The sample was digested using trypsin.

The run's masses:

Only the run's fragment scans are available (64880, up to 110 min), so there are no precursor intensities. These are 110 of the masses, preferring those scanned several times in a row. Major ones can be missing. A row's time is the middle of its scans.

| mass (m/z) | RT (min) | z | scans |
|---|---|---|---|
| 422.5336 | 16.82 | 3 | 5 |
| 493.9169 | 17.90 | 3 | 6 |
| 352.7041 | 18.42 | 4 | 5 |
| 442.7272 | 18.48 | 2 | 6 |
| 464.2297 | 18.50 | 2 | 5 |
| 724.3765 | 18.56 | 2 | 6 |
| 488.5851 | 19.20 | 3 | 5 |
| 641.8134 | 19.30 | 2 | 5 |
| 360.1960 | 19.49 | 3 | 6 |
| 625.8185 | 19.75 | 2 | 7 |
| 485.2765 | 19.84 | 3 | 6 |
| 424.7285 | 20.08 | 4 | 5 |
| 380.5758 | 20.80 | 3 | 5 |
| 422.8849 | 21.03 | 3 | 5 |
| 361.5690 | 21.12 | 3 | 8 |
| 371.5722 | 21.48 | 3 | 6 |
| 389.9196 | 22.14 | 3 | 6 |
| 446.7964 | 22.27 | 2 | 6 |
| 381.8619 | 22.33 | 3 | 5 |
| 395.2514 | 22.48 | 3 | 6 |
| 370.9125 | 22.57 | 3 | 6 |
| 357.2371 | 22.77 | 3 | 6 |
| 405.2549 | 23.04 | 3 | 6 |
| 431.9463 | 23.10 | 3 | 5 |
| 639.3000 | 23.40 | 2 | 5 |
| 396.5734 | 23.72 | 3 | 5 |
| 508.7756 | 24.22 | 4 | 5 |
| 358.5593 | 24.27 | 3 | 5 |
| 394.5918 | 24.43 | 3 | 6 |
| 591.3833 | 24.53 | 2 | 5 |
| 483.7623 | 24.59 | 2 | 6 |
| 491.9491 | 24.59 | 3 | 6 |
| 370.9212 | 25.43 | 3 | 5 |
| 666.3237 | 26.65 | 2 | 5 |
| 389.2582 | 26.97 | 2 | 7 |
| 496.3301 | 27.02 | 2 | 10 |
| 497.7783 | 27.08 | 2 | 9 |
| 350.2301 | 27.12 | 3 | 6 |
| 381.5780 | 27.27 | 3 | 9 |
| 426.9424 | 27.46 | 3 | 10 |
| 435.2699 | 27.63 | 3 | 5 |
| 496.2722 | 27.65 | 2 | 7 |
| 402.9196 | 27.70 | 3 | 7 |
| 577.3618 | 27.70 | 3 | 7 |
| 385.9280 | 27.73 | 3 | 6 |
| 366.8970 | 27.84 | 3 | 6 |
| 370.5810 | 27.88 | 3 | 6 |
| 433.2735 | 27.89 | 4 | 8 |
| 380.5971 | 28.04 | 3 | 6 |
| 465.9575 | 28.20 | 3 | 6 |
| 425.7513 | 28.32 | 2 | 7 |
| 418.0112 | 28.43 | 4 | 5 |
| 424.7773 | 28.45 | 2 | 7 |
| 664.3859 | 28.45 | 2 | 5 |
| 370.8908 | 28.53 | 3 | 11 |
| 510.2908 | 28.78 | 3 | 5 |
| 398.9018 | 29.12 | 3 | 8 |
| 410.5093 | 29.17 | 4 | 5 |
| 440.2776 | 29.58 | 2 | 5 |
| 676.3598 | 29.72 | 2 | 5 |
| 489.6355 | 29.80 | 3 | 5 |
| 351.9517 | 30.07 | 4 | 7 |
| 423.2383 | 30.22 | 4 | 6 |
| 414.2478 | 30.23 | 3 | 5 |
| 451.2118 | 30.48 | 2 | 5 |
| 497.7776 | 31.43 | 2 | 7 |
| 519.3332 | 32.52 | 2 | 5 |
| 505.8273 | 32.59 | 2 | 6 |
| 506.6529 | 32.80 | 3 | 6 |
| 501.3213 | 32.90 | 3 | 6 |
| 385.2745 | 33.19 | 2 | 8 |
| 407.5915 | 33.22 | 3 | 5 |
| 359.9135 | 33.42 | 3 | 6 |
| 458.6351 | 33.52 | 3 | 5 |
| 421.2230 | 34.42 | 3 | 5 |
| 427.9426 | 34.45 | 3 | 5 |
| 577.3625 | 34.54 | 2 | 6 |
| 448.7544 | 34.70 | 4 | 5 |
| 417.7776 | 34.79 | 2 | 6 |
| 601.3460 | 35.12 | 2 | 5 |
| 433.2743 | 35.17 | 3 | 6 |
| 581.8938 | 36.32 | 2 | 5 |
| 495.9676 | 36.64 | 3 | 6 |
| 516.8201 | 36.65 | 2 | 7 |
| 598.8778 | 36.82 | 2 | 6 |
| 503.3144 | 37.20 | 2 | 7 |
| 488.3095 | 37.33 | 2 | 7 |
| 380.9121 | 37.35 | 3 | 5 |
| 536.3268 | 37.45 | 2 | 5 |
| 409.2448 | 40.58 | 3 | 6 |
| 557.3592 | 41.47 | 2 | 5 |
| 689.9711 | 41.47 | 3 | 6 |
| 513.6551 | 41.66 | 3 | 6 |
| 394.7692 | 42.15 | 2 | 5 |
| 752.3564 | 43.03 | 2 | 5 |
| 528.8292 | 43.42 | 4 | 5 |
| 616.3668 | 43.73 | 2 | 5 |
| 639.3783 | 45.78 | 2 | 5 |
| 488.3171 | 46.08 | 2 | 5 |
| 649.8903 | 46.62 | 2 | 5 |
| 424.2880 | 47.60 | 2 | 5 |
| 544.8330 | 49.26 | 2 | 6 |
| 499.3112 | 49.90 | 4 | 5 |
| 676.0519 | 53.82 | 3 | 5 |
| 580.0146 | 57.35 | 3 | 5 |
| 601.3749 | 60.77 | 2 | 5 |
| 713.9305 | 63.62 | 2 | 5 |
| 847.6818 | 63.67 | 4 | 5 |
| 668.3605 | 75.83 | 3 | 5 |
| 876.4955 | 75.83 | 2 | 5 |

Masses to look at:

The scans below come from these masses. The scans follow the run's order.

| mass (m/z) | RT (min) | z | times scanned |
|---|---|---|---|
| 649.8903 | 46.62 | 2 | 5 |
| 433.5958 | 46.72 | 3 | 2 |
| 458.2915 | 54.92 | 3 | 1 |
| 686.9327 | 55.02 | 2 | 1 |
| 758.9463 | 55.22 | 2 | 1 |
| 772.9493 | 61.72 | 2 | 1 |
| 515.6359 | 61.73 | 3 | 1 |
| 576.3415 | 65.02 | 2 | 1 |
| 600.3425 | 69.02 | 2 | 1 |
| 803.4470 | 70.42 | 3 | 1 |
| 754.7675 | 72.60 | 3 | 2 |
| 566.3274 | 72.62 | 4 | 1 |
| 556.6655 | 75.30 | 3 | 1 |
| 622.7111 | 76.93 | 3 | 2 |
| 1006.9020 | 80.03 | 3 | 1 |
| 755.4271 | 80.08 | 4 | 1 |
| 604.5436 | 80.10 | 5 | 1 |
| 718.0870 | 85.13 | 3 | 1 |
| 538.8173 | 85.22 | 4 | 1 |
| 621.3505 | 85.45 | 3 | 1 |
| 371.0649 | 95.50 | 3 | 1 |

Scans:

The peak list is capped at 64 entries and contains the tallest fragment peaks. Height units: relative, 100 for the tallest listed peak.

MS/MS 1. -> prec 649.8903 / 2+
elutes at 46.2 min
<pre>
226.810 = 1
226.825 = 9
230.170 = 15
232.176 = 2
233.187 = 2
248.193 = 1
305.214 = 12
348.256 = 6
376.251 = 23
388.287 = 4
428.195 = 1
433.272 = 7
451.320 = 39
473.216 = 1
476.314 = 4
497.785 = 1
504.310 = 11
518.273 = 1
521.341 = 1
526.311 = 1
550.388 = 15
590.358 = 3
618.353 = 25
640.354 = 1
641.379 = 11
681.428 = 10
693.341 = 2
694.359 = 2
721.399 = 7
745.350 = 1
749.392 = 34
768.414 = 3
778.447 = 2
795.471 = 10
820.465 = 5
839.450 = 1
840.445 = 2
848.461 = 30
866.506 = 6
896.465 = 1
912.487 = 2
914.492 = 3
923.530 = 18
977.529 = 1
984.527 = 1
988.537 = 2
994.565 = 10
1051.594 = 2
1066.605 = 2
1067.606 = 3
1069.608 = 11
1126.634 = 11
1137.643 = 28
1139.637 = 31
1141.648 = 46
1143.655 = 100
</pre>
Annotated peaks:
- 305.21: whole tag
- 348.26: a1
- 376.25: b1
- 433.27: b2
- 451.32: y1
- 476.31: a3
- 504.31: b3
- 550.39: y2
- 590.36: a4
- 618.35: b4
- 641.38: precursor-NH3²⁺
- 681.43: y3
- 721.40: a5
- 749.39: b5
- 778.45: y4-NH3
- 795.47: y4
- 820.47: a6
- 848.46: b6
- 866.51: y5
- 923.53: y6
Ranked matches:
- [TMTpro]-AGANMVK[TMTpro] - secure

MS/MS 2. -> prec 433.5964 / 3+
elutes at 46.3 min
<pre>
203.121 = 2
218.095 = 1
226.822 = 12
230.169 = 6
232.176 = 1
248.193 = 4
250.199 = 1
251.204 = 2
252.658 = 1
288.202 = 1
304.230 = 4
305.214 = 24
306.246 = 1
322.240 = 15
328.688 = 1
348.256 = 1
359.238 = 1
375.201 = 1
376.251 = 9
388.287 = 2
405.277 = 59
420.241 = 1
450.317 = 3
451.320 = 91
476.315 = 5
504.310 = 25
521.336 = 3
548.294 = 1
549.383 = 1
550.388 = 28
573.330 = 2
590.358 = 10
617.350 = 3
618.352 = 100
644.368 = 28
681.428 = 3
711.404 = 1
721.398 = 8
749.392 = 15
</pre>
The same neutral mass as scan 1, in a different charge state and at about the same time. Shared peaks include scan 1's b1, b3, b4, b5, y1, y2 and y3.
Annotated peaks:
- 305.21: whole tag
- 348.26: a1
- 376.25: b1
- 405.28: a2
- 451.32: y1
- 476.32: a3
- 504.31: b3
- 550.39: y2
- 590.36: a4
- 618.35: b4
- 681.43: y3
- 721.40: a5
- 749.39: b5
Ranked matches:
- [TMTpro]-AGANMVK[TMTpro] - secure

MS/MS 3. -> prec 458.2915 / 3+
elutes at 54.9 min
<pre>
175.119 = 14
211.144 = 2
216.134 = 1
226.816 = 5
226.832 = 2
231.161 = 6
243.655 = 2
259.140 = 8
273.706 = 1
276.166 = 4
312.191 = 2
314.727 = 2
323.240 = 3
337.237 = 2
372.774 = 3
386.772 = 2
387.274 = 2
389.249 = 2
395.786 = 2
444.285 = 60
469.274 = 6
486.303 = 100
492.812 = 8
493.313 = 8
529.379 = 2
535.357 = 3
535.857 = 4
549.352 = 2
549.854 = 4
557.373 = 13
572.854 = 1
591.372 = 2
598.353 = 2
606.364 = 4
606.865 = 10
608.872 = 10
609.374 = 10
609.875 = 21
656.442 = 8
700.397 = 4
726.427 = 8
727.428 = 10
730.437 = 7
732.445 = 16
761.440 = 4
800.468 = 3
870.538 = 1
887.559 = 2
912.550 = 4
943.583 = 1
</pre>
Annotated peaks:
- 175.12: y1
- 211.14: int(PI)
- 231.16: b1²⁺
- 243.66: y4²⁺
- 259.14: y2-NH3
- 276.17: y2
- 312.19: int(PIT)
- 337.24: b3²⁺
- 386.77: b4²⁺
- 389.25: y3
- 444.29: b5²⁺
- 469.27: y4-NH3
- 486.30: y4
- 492.81: b6²⁺
- 493.31: b6²⁺ M+1
- 549.35: b7²⁺
- 557.37: b2-NH3
- 656.44: b3-NH3
- 700.40: y6
- 870.54: b5-NH3
- 887.56: b5
- 912.55: y8
Ranked matches:
- [TMTpro]-RLVVDPITR - secure

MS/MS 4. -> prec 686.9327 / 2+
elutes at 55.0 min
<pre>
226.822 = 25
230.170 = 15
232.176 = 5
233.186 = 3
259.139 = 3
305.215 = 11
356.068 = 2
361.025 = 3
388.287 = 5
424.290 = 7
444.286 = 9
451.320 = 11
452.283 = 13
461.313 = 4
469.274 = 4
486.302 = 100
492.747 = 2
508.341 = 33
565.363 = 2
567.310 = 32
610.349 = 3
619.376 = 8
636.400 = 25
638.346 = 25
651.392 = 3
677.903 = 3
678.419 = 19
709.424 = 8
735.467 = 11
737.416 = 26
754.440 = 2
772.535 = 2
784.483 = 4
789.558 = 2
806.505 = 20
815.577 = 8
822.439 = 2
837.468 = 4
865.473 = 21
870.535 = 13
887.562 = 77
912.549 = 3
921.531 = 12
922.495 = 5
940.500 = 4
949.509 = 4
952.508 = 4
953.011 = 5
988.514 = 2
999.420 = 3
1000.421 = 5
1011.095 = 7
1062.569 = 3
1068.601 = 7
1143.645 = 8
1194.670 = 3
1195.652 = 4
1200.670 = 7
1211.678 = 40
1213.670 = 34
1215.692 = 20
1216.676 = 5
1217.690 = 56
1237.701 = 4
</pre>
Same neutral mass as scan 3, in a different charge state and at about the same time. Recurring here: that scan's b5, b5²⁺, y4 and y8.
Annotated peaks:
- 259.14: y2-NH3
- 305.22: whole tag
- 444.29: b5²⁺
- 461.31: b1
- 469.27: y4-NH3
- 486.30: y4
- 678.42: precursor-NH3²⁺
- 772.54: b4
- 870.54: b5-NH3
- 887.56: b5
- 912.55: y8
Ranked matches:
- [TMTpro]-RLVVDPITR - favoured

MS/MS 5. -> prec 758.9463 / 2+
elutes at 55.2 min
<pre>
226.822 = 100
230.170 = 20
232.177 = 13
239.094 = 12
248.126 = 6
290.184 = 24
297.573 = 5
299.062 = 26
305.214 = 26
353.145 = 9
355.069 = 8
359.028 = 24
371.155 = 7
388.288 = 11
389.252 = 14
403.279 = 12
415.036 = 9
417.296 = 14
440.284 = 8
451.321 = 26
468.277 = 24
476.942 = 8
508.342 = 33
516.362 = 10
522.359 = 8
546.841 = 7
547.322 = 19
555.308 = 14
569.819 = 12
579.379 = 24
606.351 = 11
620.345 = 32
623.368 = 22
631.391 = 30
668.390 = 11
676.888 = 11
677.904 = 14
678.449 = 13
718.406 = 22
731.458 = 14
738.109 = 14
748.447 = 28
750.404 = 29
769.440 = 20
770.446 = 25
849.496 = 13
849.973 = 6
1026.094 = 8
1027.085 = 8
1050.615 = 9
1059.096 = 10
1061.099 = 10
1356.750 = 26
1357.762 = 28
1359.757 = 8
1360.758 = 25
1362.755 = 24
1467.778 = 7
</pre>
Annotated peaks:
- 305.21: whole tag
- 440.28: a1
- 451.32: y1
- 468.28: b1
- 522.36: y2
- 555.31: b2
- 668.39: b3
- 748.45: y4
- 769.44: b4
- 849.50: y5
Ranked matches:
- [TMTpro]-YSITPEAK[TMTpro] - secure

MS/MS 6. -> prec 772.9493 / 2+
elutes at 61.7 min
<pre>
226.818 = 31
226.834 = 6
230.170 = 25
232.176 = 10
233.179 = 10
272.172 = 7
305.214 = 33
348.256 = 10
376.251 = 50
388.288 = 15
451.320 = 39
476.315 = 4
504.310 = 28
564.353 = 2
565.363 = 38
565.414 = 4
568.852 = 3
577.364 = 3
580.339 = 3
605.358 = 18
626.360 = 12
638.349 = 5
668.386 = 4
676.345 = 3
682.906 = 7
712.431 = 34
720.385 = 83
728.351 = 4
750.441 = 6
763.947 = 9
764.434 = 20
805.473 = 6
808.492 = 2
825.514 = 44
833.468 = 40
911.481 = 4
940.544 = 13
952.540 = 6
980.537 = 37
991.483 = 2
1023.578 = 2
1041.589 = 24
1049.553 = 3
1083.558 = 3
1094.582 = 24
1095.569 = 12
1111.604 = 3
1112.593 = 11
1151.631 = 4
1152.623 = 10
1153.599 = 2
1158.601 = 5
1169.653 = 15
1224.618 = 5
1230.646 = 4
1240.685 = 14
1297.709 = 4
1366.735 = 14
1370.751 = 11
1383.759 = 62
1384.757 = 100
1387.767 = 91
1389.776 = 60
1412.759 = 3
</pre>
Annotated peaks:
- 305.21: whole tag
- 348.26: a1
- 376.25: b1
- 451.32: y1
- 476.32: a2
- 504.31: b2
- 565.36: y2
- 577.36: a3
- 605.36: b3
- 712.43: y3
- 720.39: b4
- 763.95: precursor-H2O²⁺
- 764.43: precursor-NH3²⁺
- 805.47: a5
- 808.49: y4-NH3
- 825.51: y4
- 833.47: b5
- 940.54: y5
- 952.54: a6
- 980.54: b6
- 1023.58: y6-H2O
- 1041.59: y6
- 1094.58: b7
- 1151.63: y7-H2O
- 1152.62: y7-NH3
- 1169.65: y7
Ranked matches:
- [TMTpro]-AQTDLFNK[TMTpro] - secure

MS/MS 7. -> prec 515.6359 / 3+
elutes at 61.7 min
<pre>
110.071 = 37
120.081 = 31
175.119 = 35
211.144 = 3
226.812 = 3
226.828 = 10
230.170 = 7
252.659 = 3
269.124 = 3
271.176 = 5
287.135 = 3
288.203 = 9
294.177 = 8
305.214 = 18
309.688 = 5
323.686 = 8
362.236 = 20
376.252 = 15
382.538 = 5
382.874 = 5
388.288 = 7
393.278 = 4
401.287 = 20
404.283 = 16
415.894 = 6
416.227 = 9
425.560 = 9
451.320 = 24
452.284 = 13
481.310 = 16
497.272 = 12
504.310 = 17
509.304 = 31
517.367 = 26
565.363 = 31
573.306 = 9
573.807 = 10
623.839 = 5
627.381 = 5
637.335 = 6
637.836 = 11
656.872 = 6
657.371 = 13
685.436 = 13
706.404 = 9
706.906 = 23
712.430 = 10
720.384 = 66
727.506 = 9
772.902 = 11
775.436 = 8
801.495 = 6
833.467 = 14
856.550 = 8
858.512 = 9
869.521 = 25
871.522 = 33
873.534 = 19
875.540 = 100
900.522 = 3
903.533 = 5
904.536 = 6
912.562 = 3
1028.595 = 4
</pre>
The same neutral mass as scan 6, in a different charge state and at about the same time. The peaks in common include scan 6's b1, b2, b4, b5, y1, y2 and y3.
Annotated peaks:
- 120.08: imm. F
- 305.21: whole tag
- 376.25: b1
- 451.32: y1
- 504.31: b2
- 565.36: y2
- 712.43: y3
- 720.38: b4
- 833.47: b5
Ranked matches:
- [TMTpro]-AQTDLFNK[TMTpro] - secure

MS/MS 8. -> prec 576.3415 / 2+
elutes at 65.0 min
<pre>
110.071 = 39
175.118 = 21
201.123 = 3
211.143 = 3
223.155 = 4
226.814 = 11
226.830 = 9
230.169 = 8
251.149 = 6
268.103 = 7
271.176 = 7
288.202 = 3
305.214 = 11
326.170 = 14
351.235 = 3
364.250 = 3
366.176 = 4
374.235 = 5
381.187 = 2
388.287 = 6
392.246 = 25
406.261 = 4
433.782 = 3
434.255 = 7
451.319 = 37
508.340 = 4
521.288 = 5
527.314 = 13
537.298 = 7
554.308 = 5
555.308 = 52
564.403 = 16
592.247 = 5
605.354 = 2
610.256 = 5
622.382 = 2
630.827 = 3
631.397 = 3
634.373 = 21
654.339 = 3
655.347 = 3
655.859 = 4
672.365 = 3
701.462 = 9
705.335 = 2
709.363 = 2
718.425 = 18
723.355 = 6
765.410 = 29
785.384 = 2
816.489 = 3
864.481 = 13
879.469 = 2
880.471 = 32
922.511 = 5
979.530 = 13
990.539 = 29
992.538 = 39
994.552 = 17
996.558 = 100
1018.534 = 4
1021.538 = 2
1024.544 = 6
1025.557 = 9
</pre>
Annotated peaks:
- 175.12: y1
- 251.15: y4-NH3²⁺
- 271.18: y2-NH3
- 288.20: y2
- 305.21: whole tag
- 406.26: a1
- 434.26: b1
- 521.29: b2
- 631.40: y5
- 634.37: b3
- 718.43: y6
- 765.41: b4
- 864.48: b5
Ranked matches:
- [TMTpro]-ESLMVLR - probable
- [TMTpro]-ESLMVIR - outside chance

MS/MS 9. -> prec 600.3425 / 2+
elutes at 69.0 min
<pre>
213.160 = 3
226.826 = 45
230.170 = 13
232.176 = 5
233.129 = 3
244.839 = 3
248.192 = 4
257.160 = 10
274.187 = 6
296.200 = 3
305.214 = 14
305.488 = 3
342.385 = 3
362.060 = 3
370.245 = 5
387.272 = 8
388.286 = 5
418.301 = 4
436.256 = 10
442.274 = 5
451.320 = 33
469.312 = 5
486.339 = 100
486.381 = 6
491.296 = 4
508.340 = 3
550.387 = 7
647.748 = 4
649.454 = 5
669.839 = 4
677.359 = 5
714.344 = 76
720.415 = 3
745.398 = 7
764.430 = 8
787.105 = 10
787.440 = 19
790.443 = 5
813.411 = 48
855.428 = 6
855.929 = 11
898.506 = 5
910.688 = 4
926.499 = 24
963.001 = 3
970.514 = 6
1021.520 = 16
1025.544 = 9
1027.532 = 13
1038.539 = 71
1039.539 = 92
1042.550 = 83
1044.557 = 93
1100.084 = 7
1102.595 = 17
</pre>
Annotated peaks:
- 257.16: y2-NH3
- 274.19: y2
- 305.21: whole tag
- 370.25: y3-NH3
- 387.27: y3
- 436.26: b1
- 469.31: y4-NH3
- 486.34: y4
- 714.34: b3
- 764.43: y6
- 813.41: b4
- 898.51: a5
- 926.50: b5
Ranked matches:
- [TMTpro]-MYDVLVR - probable

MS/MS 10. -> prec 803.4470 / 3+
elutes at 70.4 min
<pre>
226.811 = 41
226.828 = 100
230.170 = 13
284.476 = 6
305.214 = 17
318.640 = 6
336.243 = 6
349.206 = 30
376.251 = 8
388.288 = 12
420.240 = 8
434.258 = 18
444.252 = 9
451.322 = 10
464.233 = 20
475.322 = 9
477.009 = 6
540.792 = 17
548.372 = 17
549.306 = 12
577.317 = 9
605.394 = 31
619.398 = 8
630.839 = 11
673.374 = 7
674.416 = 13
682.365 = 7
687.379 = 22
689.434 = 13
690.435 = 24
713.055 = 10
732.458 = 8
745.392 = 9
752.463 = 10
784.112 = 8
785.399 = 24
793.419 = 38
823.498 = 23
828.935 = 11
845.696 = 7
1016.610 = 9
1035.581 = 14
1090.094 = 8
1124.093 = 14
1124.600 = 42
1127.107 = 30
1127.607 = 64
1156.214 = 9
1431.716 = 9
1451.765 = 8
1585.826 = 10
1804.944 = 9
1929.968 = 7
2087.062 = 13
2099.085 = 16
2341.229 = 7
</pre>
Annotated peaks:
- 305.21: whole tag
- 434.26: b1
- 451.32: y1
- 540.79: b7-NH3²⁺
- 548.37: y2
- 549.31: b7²⁺
- 605.39: y3
- 630.84: b8²⁺
- 687.38: b9²⁺
- 752.46: y4
- 793.42: b11²⁺
- 823.50: y5
- 828.94: b12²⁺
- 1035.58: y7
- 1585.83: b11
Ranked matches:
- [TMTpro]-EAHALRDYLPDAFGPK[TMTpro] - secure

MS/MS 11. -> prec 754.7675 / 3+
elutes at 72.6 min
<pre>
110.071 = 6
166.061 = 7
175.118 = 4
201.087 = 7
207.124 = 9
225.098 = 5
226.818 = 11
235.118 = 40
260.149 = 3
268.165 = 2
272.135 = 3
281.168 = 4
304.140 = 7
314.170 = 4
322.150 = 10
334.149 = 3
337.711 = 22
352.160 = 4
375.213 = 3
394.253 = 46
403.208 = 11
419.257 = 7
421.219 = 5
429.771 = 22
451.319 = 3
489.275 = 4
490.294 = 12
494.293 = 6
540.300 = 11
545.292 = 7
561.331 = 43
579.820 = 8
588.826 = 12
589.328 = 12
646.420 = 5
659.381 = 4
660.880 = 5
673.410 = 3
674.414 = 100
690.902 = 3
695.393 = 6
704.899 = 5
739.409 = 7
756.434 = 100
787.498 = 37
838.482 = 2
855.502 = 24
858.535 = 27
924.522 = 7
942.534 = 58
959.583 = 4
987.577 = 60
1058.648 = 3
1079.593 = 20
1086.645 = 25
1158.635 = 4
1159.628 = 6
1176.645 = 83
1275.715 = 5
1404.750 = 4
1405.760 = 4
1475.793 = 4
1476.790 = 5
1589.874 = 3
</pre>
Annotated peaks:
- 110.07: imm. H
- 175.12: y1
- 201.09: int(AE)
- 207.12: int(PH-CO)
- 225.10: int(HS)
- 235.12: int(PH)
- 268.17: int(VPA)
- 272.14: y2-NH3
- 304.14: int(PHS-H2O)
- 314.17: int(LAE)
- 322.15: int(PHS)
- 419.26: b1
- 421.22: int(VPHS)
- 489.28: y4
- 490.29: b2
- 540.30: y10²⁺
- 561.33: b3
- 579.82: y11-H2O²⁺
- 588.83: y11²⁺
- 589.33: y11²⁺ M+1
- 646.42: a4
- 659.38: y6
- 660.88: b10²⁺
- 674.41: b4
- 695.39: b11-H2O²⁺
- 739.41: y7-NH3
- 756.43: y7
- 787.50: b5
- 838.48: y8-NH3
- 855.50: y8
- 858.54: b6
- 924.52: y9-H2O
- 942.53: y9
- 959.58: a7
- 987.58: b7
- 1058.65: a8
- 1079.59: y10
- 1086.65: b8
- 1158.64: y11-H2O
- 1159.63: y11-NH3
- 1176.65: y11
- 1275.72: y12
- 1404.75: y13
- 1405.76: y13 M+1
- 1475.79: y14
- 1476.79: y14 M+1
Ranked matches:
- [TMTpro]-NAALLAEVPHSVPAVTVNR - secure

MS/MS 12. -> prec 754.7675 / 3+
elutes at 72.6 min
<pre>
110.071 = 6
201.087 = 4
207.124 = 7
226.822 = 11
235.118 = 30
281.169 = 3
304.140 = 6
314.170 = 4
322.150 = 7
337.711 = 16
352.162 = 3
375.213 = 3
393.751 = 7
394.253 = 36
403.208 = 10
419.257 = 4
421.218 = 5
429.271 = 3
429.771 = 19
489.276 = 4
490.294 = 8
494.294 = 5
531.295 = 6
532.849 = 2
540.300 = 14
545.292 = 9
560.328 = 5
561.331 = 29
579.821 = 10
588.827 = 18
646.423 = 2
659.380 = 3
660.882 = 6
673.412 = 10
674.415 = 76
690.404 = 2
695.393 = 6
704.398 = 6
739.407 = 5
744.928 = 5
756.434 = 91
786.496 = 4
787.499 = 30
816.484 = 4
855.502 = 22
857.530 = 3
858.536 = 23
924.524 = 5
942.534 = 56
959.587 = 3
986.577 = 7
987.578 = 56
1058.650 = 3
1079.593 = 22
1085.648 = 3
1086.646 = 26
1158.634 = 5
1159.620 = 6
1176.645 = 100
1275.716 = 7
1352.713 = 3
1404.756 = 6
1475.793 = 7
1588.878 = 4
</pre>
The same precursor as scan 11 and at about the same time. The peaks in common include that scan's y9, y10, y10²⁺, y11, y11²⁺, y12, y13 and y14.
Annotated peaks:
- 110.07: imm. H
- 201.09: int(AE)
- 207.12: int(PH-CO)
- 235.12: int(PH)
- 304.14: int(PHS-H2O)
- 314.17: int(LAE)
- 322.15: int(PHS)
- 419.26: b1
- 421.22: int(VPHS)
- 489.28: y4
- 490.29: b2
- 531.30: y10-H2O²⁺
- 540.30: y10²⁺
- 561.33: b3
- 579.82: y11-H2O²⁺
- 588.83: y11²⁺
- 646.42: a4
- 659.38: y6
- 660.88: b10²⁺
- 674.42: b4
- 695.39: b11-H2O²⁺
- 704.40: b11²⁺
- 739.41: y7-NH3
- 744.93: b12-H2O²⁺
- 756.43: y7
- 787.50: b5
- 855.50: y8
- 858.54: b6
- 924.52: y9-H2O
- 942.53: y9
- 959.59: a7
- 987.58: b7
- 1058.65: a8
- 1079.59: y10
- 1086.65: b8
- 1158.63: y11-H2O
- 1159.62: y11-NH3
- 1176.65: y11
- 1275.72: y12
- 1404.76: y13
- 1475.79: y14
- 1588.88: y15
Ranked matches:
- [TMTpro]-NAALLAEVPHSVPAVTVNR - secure

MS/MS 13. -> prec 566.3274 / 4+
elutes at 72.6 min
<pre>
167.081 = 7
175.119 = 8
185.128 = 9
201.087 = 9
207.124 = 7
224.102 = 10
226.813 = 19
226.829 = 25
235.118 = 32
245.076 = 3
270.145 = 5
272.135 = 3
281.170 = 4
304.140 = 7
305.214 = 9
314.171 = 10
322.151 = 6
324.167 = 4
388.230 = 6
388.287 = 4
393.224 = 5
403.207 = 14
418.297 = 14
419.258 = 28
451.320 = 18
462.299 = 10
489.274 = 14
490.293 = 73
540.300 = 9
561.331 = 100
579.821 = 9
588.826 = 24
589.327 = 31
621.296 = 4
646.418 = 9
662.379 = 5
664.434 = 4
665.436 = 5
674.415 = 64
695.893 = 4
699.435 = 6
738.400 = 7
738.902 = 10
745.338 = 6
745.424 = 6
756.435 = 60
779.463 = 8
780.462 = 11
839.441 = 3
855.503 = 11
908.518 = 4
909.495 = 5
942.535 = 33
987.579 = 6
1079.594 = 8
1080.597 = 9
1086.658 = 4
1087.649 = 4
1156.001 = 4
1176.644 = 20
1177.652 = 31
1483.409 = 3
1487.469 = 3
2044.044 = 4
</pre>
The same neutral mass as scan 11, at another charge and at about the same time. The peaks in common include scan 11's y4, y7, y8, y9, y10, y10²⁺, y11 and y11²⁺.
Annotated peaks:
- 175.12: y1
- 185.13: int(AL)
- 201.09: int(AE)
- 207.12: int(PH-CO)
- 235.12: int(PH)
- 272.14: y2-NH3
- 304.14: int(PHS-H2O)
- 305.21: whole tag
- 314.17: int(LAE)
- 322.15: int(PHS)
- 324.17: int(HSV)
- 388.23: y3
- 419.26: b1
- 462.30: a2
- 489.27: y4
- 490.29: b2
- 540.30: y10²⁺
- 561.33: b3
- 579.82: y11-H2O²⁺
- 588.83: y11²⁺
- 589.33: y11²⁺ M+1
- 646.42: a4
- 674.42: b4
- 738.40: y14²⁺
- 738.90: y14²⁺ M+1
- 745.42: b12-NH3²⁺
- 756.44: y7
- 855.50: y8
- 942.54: y9
- 987.58: b7
- 1079.59: y10
- 1080.60: y10 M+1
- 1176.64: y11
Ranked matches:
- [TMTpro]-NAALLAEVPHSVPAVTVNR - secure

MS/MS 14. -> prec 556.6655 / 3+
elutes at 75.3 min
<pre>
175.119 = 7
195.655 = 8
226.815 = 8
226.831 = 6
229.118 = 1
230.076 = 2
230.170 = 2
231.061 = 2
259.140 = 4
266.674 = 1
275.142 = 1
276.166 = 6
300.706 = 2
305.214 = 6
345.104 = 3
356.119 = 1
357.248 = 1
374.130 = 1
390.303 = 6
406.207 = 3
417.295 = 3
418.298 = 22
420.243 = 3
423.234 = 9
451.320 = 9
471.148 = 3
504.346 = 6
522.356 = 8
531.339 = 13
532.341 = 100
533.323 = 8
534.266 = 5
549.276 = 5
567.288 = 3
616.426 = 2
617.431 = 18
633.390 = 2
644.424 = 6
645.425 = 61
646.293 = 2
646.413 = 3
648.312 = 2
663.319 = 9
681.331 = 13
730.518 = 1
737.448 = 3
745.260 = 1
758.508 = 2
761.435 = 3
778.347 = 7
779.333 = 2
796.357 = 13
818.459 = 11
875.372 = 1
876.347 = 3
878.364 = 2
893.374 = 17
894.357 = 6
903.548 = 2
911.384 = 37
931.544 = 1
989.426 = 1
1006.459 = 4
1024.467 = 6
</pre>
Annotated peaks:
- 305.21: whole tag
- 420.24: b1
- 451.32: y1
- 504.35: y2-H2O
- 522.36: y2
- 533.32: b2
- 633.39: y3-NH3
- 646.41: b3
- 737.45: y4
- 761.44: b4
- 818.46: b5
- 903.55: a6
- 931.54: b6
Ranked matches:
- [TMTpro]-DLLDGLSQAK[TMTpro] - probable

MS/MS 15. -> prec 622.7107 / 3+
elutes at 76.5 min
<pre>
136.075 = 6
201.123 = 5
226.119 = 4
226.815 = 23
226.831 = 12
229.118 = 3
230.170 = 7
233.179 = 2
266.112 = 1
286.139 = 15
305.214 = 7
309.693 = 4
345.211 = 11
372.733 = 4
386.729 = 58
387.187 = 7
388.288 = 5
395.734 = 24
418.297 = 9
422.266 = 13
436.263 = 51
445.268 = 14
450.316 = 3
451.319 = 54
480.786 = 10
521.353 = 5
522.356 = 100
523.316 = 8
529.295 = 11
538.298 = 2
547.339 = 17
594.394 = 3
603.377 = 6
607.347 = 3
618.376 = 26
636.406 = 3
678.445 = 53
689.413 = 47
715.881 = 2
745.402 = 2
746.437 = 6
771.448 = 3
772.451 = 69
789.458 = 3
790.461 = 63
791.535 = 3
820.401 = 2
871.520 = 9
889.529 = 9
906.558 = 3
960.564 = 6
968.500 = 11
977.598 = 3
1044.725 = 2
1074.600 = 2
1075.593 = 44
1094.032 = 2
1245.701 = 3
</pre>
Annotated peaks:
- 201.12: int(TV)
- 229.12: int(DL)
- 286.14: int(VAD)
- 305.21: whole tag
- 387.19: int(TVAD)
- 418.30: b1
- 445.27: y6-NH3²⁺
- 451.32: y1
- 480.79: y7-NH3²⁺
- 522.36: y2
- 547.34: b2
- 618.38: b3
- 678.45: y4
- 689.41: b4
- 772.45: b5-H2O
- 790.46: b5
- 791.54: y5
- 871.52: b6-H2O
- 889.53: b6
- 906.56: y6
- 960.56: b7
- 977.60: y7
- 1075.59: b8
- 1245.70: b10
Ranked matches:
- [TMTpro]-LEAATVADLGVAK[TMTpro] - secure

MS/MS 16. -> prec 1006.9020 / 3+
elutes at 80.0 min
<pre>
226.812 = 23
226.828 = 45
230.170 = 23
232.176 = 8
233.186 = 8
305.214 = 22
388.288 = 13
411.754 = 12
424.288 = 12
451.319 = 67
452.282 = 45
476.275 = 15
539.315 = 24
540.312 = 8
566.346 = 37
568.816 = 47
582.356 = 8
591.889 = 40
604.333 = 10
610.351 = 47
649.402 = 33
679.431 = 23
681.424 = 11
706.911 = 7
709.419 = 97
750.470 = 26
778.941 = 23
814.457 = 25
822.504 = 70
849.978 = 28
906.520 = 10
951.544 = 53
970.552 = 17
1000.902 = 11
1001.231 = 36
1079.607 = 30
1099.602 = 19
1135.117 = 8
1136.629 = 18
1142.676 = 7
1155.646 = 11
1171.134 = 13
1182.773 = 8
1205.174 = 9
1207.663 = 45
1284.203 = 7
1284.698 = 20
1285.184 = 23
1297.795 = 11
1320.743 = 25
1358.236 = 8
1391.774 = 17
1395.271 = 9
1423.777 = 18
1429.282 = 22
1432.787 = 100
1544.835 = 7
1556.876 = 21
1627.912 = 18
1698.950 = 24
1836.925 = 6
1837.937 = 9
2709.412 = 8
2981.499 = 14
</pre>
Annotated peaks:
- 305.21: whole tag
- 424.29: a1
- 451.32: y1
- 452.28: b1
- 539.32: b2
- 566.35: y2
- 582.36: a3
- 591.89: y5²⁺
- 610.35: b3
- 649.40: y6²⁺
- 679.43: y3
- 681.42: a4
- 706.91: y7²⁺
- 709.42: b4
- 750.47: y4
- 778.94: y9²⁺
- 814.46: y10²⁺
- 822.50: b5
- 849.98: y11²⁺
- 906.52: y12²⁺
- 951.54: b6
- 970.55: y14²⁺
- 1000.90: precursor-H2O³⁺
- 1001.23: precursor-NH3³⁺
- 1079.61: b7
- 1135.12: b17²⁺
- 1136.63: b8
- 1155.65: y17²⁺
- 1182.77: y5
- 1205.17: y18²⁺
- 1207.66: b9
- 1284.20: y20²⁺
- 1284.70: b20²⁺
- 1297.80: y6
- 1320.74: b10
- 1391.77: b11
- 1556.88: y9
- 1627.91: y10
- 1698.95: y11
- 1836.93: b16
- 1837.94: b16 M+1
Ranked matches:
- [TMTpro]-FSAVLEQGAIAAGSDDK[TMTpro]AIDK[TMTpro] - secure

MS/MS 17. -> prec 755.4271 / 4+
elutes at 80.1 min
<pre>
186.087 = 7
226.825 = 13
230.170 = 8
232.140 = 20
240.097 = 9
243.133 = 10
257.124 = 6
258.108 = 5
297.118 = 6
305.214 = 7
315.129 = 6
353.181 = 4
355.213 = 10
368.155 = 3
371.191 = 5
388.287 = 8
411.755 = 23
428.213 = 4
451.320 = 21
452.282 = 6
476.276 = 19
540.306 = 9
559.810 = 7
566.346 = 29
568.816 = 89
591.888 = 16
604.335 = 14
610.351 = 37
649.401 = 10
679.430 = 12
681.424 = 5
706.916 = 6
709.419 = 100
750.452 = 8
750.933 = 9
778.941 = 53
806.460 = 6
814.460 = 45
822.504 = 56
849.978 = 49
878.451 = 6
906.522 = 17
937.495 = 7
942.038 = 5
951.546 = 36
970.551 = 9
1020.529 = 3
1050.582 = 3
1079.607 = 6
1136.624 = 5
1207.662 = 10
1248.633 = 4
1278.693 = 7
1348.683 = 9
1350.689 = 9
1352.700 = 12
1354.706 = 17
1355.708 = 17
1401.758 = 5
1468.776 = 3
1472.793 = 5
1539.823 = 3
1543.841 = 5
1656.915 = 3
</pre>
The same neutral mass as scan 16, in a different charge state and at about the same time. Shared peaks include scan 16's y5²⁺, y6²⁺, y7²⁺, y9²⁺, y10²⁺, y11²⁺, y12²⁺ and y14²⁺.
Annotated peaks:
- 186.09: int(QG)
- 240.10: int(EQ-H2O)
- 243.13: int(LE)
- 257.12: int(QGA)
- 258.11: int(EQ)
- 297.12: int(EQG-H2O)
- 305.21: whole tag
- 315.13: int(EQG)
- 353.18: int(LEQ-H2O)
- 371.19: int(LEQ)
- 428.21: int(LEQG)
- 451.32: y1
- 452.28: b1
- 566.35: y2
- 591.89: y5²⁺
- 610.35: b3
- 649.40: y6²⁺
- 679.43: y3
- 681.42: a4
- 706.92: y7²⁺
- 709.42: b4
- 778.94: y9²⁺
- 814.46: y10²⁺
- 822.50: b5
- 849.98: y11²⁺
- 906.52: y12²⁺
- 942.04: y13²⁺
- 951.55: b6
- 970.55: y14²⁺
- 1079.61: b7
- 1136.62: b8
- 1207.66: b9
Ranked matches:
- [TMTpro]-FSAVLEQGAIAAGSDDK[TMTpro]AIDK[TMTpro] - secure
Probably co-isolated: [TMTpro]-SETLAMIIDGR (2+, m/z 755.42): y2 232.14, b5 806.46, b6 937.50, b7 1050.58, b9 1278.69

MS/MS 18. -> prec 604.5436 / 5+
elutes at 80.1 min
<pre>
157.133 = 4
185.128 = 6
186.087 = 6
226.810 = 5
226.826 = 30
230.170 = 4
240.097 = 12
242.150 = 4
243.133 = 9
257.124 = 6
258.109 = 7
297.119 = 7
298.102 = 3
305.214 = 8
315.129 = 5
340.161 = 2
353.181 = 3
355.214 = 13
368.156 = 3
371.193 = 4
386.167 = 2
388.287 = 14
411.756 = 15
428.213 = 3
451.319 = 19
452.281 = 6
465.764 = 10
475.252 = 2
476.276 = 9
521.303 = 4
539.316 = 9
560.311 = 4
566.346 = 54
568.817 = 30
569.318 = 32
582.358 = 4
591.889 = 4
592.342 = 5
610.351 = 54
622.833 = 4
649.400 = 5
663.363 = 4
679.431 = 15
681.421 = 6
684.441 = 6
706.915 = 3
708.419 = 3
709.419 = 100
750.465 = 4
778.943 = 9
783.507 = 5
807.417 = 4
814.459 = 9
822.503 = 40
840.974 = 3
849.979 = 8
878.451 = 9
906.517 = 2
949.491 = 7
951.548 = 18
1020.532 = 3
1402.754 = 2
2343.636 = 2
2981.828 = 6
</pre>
The same neutral mass as scan 17, at another charge and at about the same time. The peaks in common include scan 17's y3, y5²⁺, y6²⁺, y7²⁺, y9²⁺, y10²⁺, y11²⁺ and y12²⁺.
Annotated peaks:
- 157.13: int(AI-CO)
- 185.13: int(AI)
- 186.09: int(QG)
- 240.10: int(EQ-H2O)
- 242.15: int(GAI)
- 243.13: int(LE)
- 257.12: int(QGA)
- 258.11: int(EQ)
- 297.12: int(EQG-H2O)
- 305.21: whole tag
- 315.13: int(EQG)
- 353.18: int(LEQ-H2O)
- 371.19: int(LEQ)
- 386.17: int(EQGA)
- 428.21: int(LEQG)
- 451.32: y1
- 452.28: b1
- 521.30: b2-H2O
- 539.32: b2
- 566.35: y2
- 582.36: a3
- 591.89: y5²⁺
- 592.34: b3-H2O
- 610.35: b3
- 649.40: y6²⁺
- 663.36: int(DDK[TMTpro])
- 679.43: y3
- 681.42: a4
- 706.92: y7²⁺
- 709.42: b4
- 750.47: y4
- 778.94: y9²⁺
- 814.46: y10²⁺
- 822.50: b5
- 840.97: y11-H2O²⁺
- 849.98: y11²⁺
- 906.52: y12²⁺
- 951.55: b6
Ranked matches:
- [TMTpro]-FSAVLEQGAIAAGSDDK[TMTpro]AIDK[TMTpro] - secure

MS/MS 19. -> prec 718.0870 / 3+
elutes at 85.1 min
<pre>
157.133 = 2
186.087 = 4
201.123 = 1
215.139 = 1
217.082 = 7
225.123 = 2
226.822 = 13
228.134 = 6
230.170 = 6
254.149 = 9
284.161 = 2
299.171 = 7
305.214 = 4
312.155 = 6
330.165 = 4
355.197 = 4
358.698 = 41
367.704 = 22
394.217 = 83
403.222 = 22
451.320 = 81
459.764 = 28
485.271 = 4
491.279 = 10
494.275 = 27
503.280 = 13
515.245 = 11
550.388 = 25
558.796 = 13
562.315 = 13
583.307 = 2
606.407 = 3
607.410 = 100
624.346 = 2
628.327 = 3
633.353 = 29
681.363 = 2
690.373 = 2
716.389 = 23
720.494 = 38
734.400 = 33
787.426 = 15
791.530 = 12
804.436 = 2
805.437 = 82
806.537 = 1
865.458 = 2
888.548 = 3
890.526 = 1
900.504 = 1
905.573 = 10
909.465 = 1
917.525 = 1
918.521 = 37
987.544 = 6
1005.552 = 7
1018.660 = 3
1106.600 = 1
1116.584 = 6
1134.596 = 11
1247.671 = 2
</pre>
Annotated peaks:
- 186.09: int(NA)
- 201.12: int(IS)
- 217.08: int(SE)
- 228.13: int(LN)
- 299.17: int(LNA)
- 305.21: whole tag
- 312.16: int(ISE-H2O)
- 330.17: int(ISE)
- 451.32: y1
- 491.28: b2
- 550.39: y2
- 562.32: b3
- 607.41: y3
- 633.35: b4
- 716.39: b5-H2O
- 720.49: y4
- 734.40: b5
- 787.43: b6-H2O
- 791.53: y5
- 805.44: b6
- 888.55: y6-NH3
- 890.53: a7
- 900.50: b7-H2O
- 905.57: y6
- 918.52: b7
- 987.54: b8-H2O
- 1005.55: b8
- 1018.66: y7
- 1106.60: a9
- 1116.58: b9-H2O
- 1134.60: b9
- 1247.67: b10
Ranked matches:
- [TMTpro]-ADAATAISELNALGVK[TMTpro] - secure

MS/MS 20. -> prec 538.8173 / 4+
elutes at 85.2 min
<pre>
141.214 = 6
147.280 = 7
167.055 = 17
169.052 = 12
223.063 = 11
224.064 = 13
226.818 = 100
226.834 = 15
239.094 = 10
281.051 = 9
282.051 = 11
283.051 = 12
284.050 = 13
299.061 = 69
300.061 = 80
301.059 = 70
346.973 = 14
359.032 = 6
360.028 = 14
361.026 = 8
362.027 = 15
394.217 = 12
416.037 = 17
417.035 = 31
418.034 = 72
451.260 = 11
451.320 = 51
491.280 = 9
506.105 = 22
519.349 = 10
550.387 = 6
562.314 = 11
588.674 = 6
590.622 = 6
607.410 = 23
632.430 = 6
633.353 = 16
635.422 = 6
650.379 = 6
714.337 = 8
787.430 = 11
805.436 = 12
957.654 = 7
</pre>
The same neutral mass as scan 19, at another charge and at about the same time. Recurring here: scan 19's b2, b3, b4, b6, y1, y2 and y3.
Annotated peaks:
- 451.32: y1
- 491.28: b2
- 550.39: y2
- 562.31: b3
- 607.41: y3
- 633.35: b4
- 787.43: b6-H2O
- 805.44: b6
Ranked matches:
- [TMTpro]-ADAATAISELNALGVK[TMTpro] - probable

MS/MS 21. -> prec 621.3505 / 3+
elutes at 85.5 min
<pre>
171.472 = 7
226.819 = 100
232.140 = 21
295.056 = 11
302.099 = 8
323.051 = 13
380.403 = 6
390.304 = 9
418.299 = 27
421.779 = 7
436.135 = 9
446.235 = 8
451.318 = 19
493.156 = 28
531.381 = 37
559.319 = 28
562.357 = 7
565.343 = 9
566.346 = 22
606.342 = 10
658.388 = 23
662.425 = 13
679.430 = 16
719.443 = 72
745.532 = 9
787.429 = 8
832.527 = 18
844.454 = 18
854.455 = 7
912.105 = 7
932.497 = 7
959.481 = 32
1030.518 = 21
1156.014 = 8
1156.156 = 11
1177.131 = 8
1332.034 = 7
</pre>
Annotated peaks:
- 232.14: y2
- 302.10: int(DGE)
- 390.30: a1
- 418.30: b1
- 446.24: y4
- 531.38: b2
- 559.32: y5
- 658.39: y6
- 662.43: b3
- 719.44: b4
- 787.43: y7
- 832.53: b5
- 844.45: y8
- 959.48: y9
- 1030.52: y10
Ranked matches:
- [TMTpro]-LIMGLADGEVLVDGR - secure

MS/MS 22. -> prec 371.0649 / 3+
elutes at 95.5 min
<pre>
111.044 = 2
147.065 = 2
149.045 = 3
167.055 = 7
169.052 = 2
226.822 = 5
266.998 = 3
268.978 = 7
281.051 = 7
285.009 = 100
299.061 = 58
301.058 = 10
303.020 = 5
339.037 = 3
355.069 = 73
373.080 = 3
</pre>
Annotated peaks: -
Ranked matches: no peptide assigned

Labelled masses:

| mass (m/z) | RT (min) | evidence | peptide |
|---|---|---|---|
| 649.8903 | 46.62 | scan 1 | [TMTpro]-AGANMVK[TMTpro] |
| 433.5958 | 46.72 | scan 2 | [TMTpro]-AGANMVK[TMTpro] |
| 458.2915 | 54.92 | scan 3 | [TMTpro]-RLVVDPITR |
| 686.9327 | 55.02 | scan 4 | [TMTpro]-RLVVDPITR (uncertain) |
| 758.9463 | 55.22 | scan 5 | [TMTpro]-YSITPEAK[TMTpro] |
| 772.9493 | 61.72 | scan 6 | [TMTpro]-AQTDLFNK[TMTpro] |
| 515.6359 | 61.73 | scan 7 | [TMTpro]-AQTDLFNK[TMTpro] |
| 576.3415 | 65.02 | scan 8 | [TMTpro]-ESLMVLR |
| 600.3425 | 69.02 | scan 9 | [TMTpro]-MYDVLVR |
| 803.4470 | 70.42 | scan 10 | [TMTpro]-EAHALRDYLPDAFGPK[TMTpro] |
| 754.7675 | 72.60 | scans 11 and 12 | [TMTpro]-NAALLAEVPHSVPAVTVNR |
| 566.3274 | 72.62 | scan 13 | [TMTpro]-NAALLAEVPHSVPAVTVNR |
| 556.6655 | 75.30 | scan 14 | [TMTpro]-DLLDGLSQAK[TMTpro] |
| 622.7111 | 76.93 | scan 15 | [TMTpro]-LEAATVADLGVAK[TMTpro] |
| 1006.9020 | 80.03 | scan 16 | [TMTpro]-FSAVLEQGAIAAGSDDK[TMTpro]AIDK[TMTpro] |
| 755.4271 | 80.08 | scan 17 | [TMTpro]-FSAVLEQGAIAAGSDDK[TMTpro]AIDK[TMTpro] |
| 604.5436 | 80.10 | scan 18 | [TMTpro]-FSAVLEQGAIAAGSDDK[TMTpro]AIDK[TMTpro] |
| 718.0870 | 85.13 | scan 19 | [TMTpro]-ADAATAISELNALGVK[TMTpro] |
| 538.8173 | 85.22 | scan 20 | [TMTpro]-ADAATAISELNALGVK[TMTpro] |
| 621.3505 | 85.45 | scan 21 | [TMTpro]-LIMGLADGEVLVDGR |
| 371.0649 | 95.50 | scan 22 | unassigned |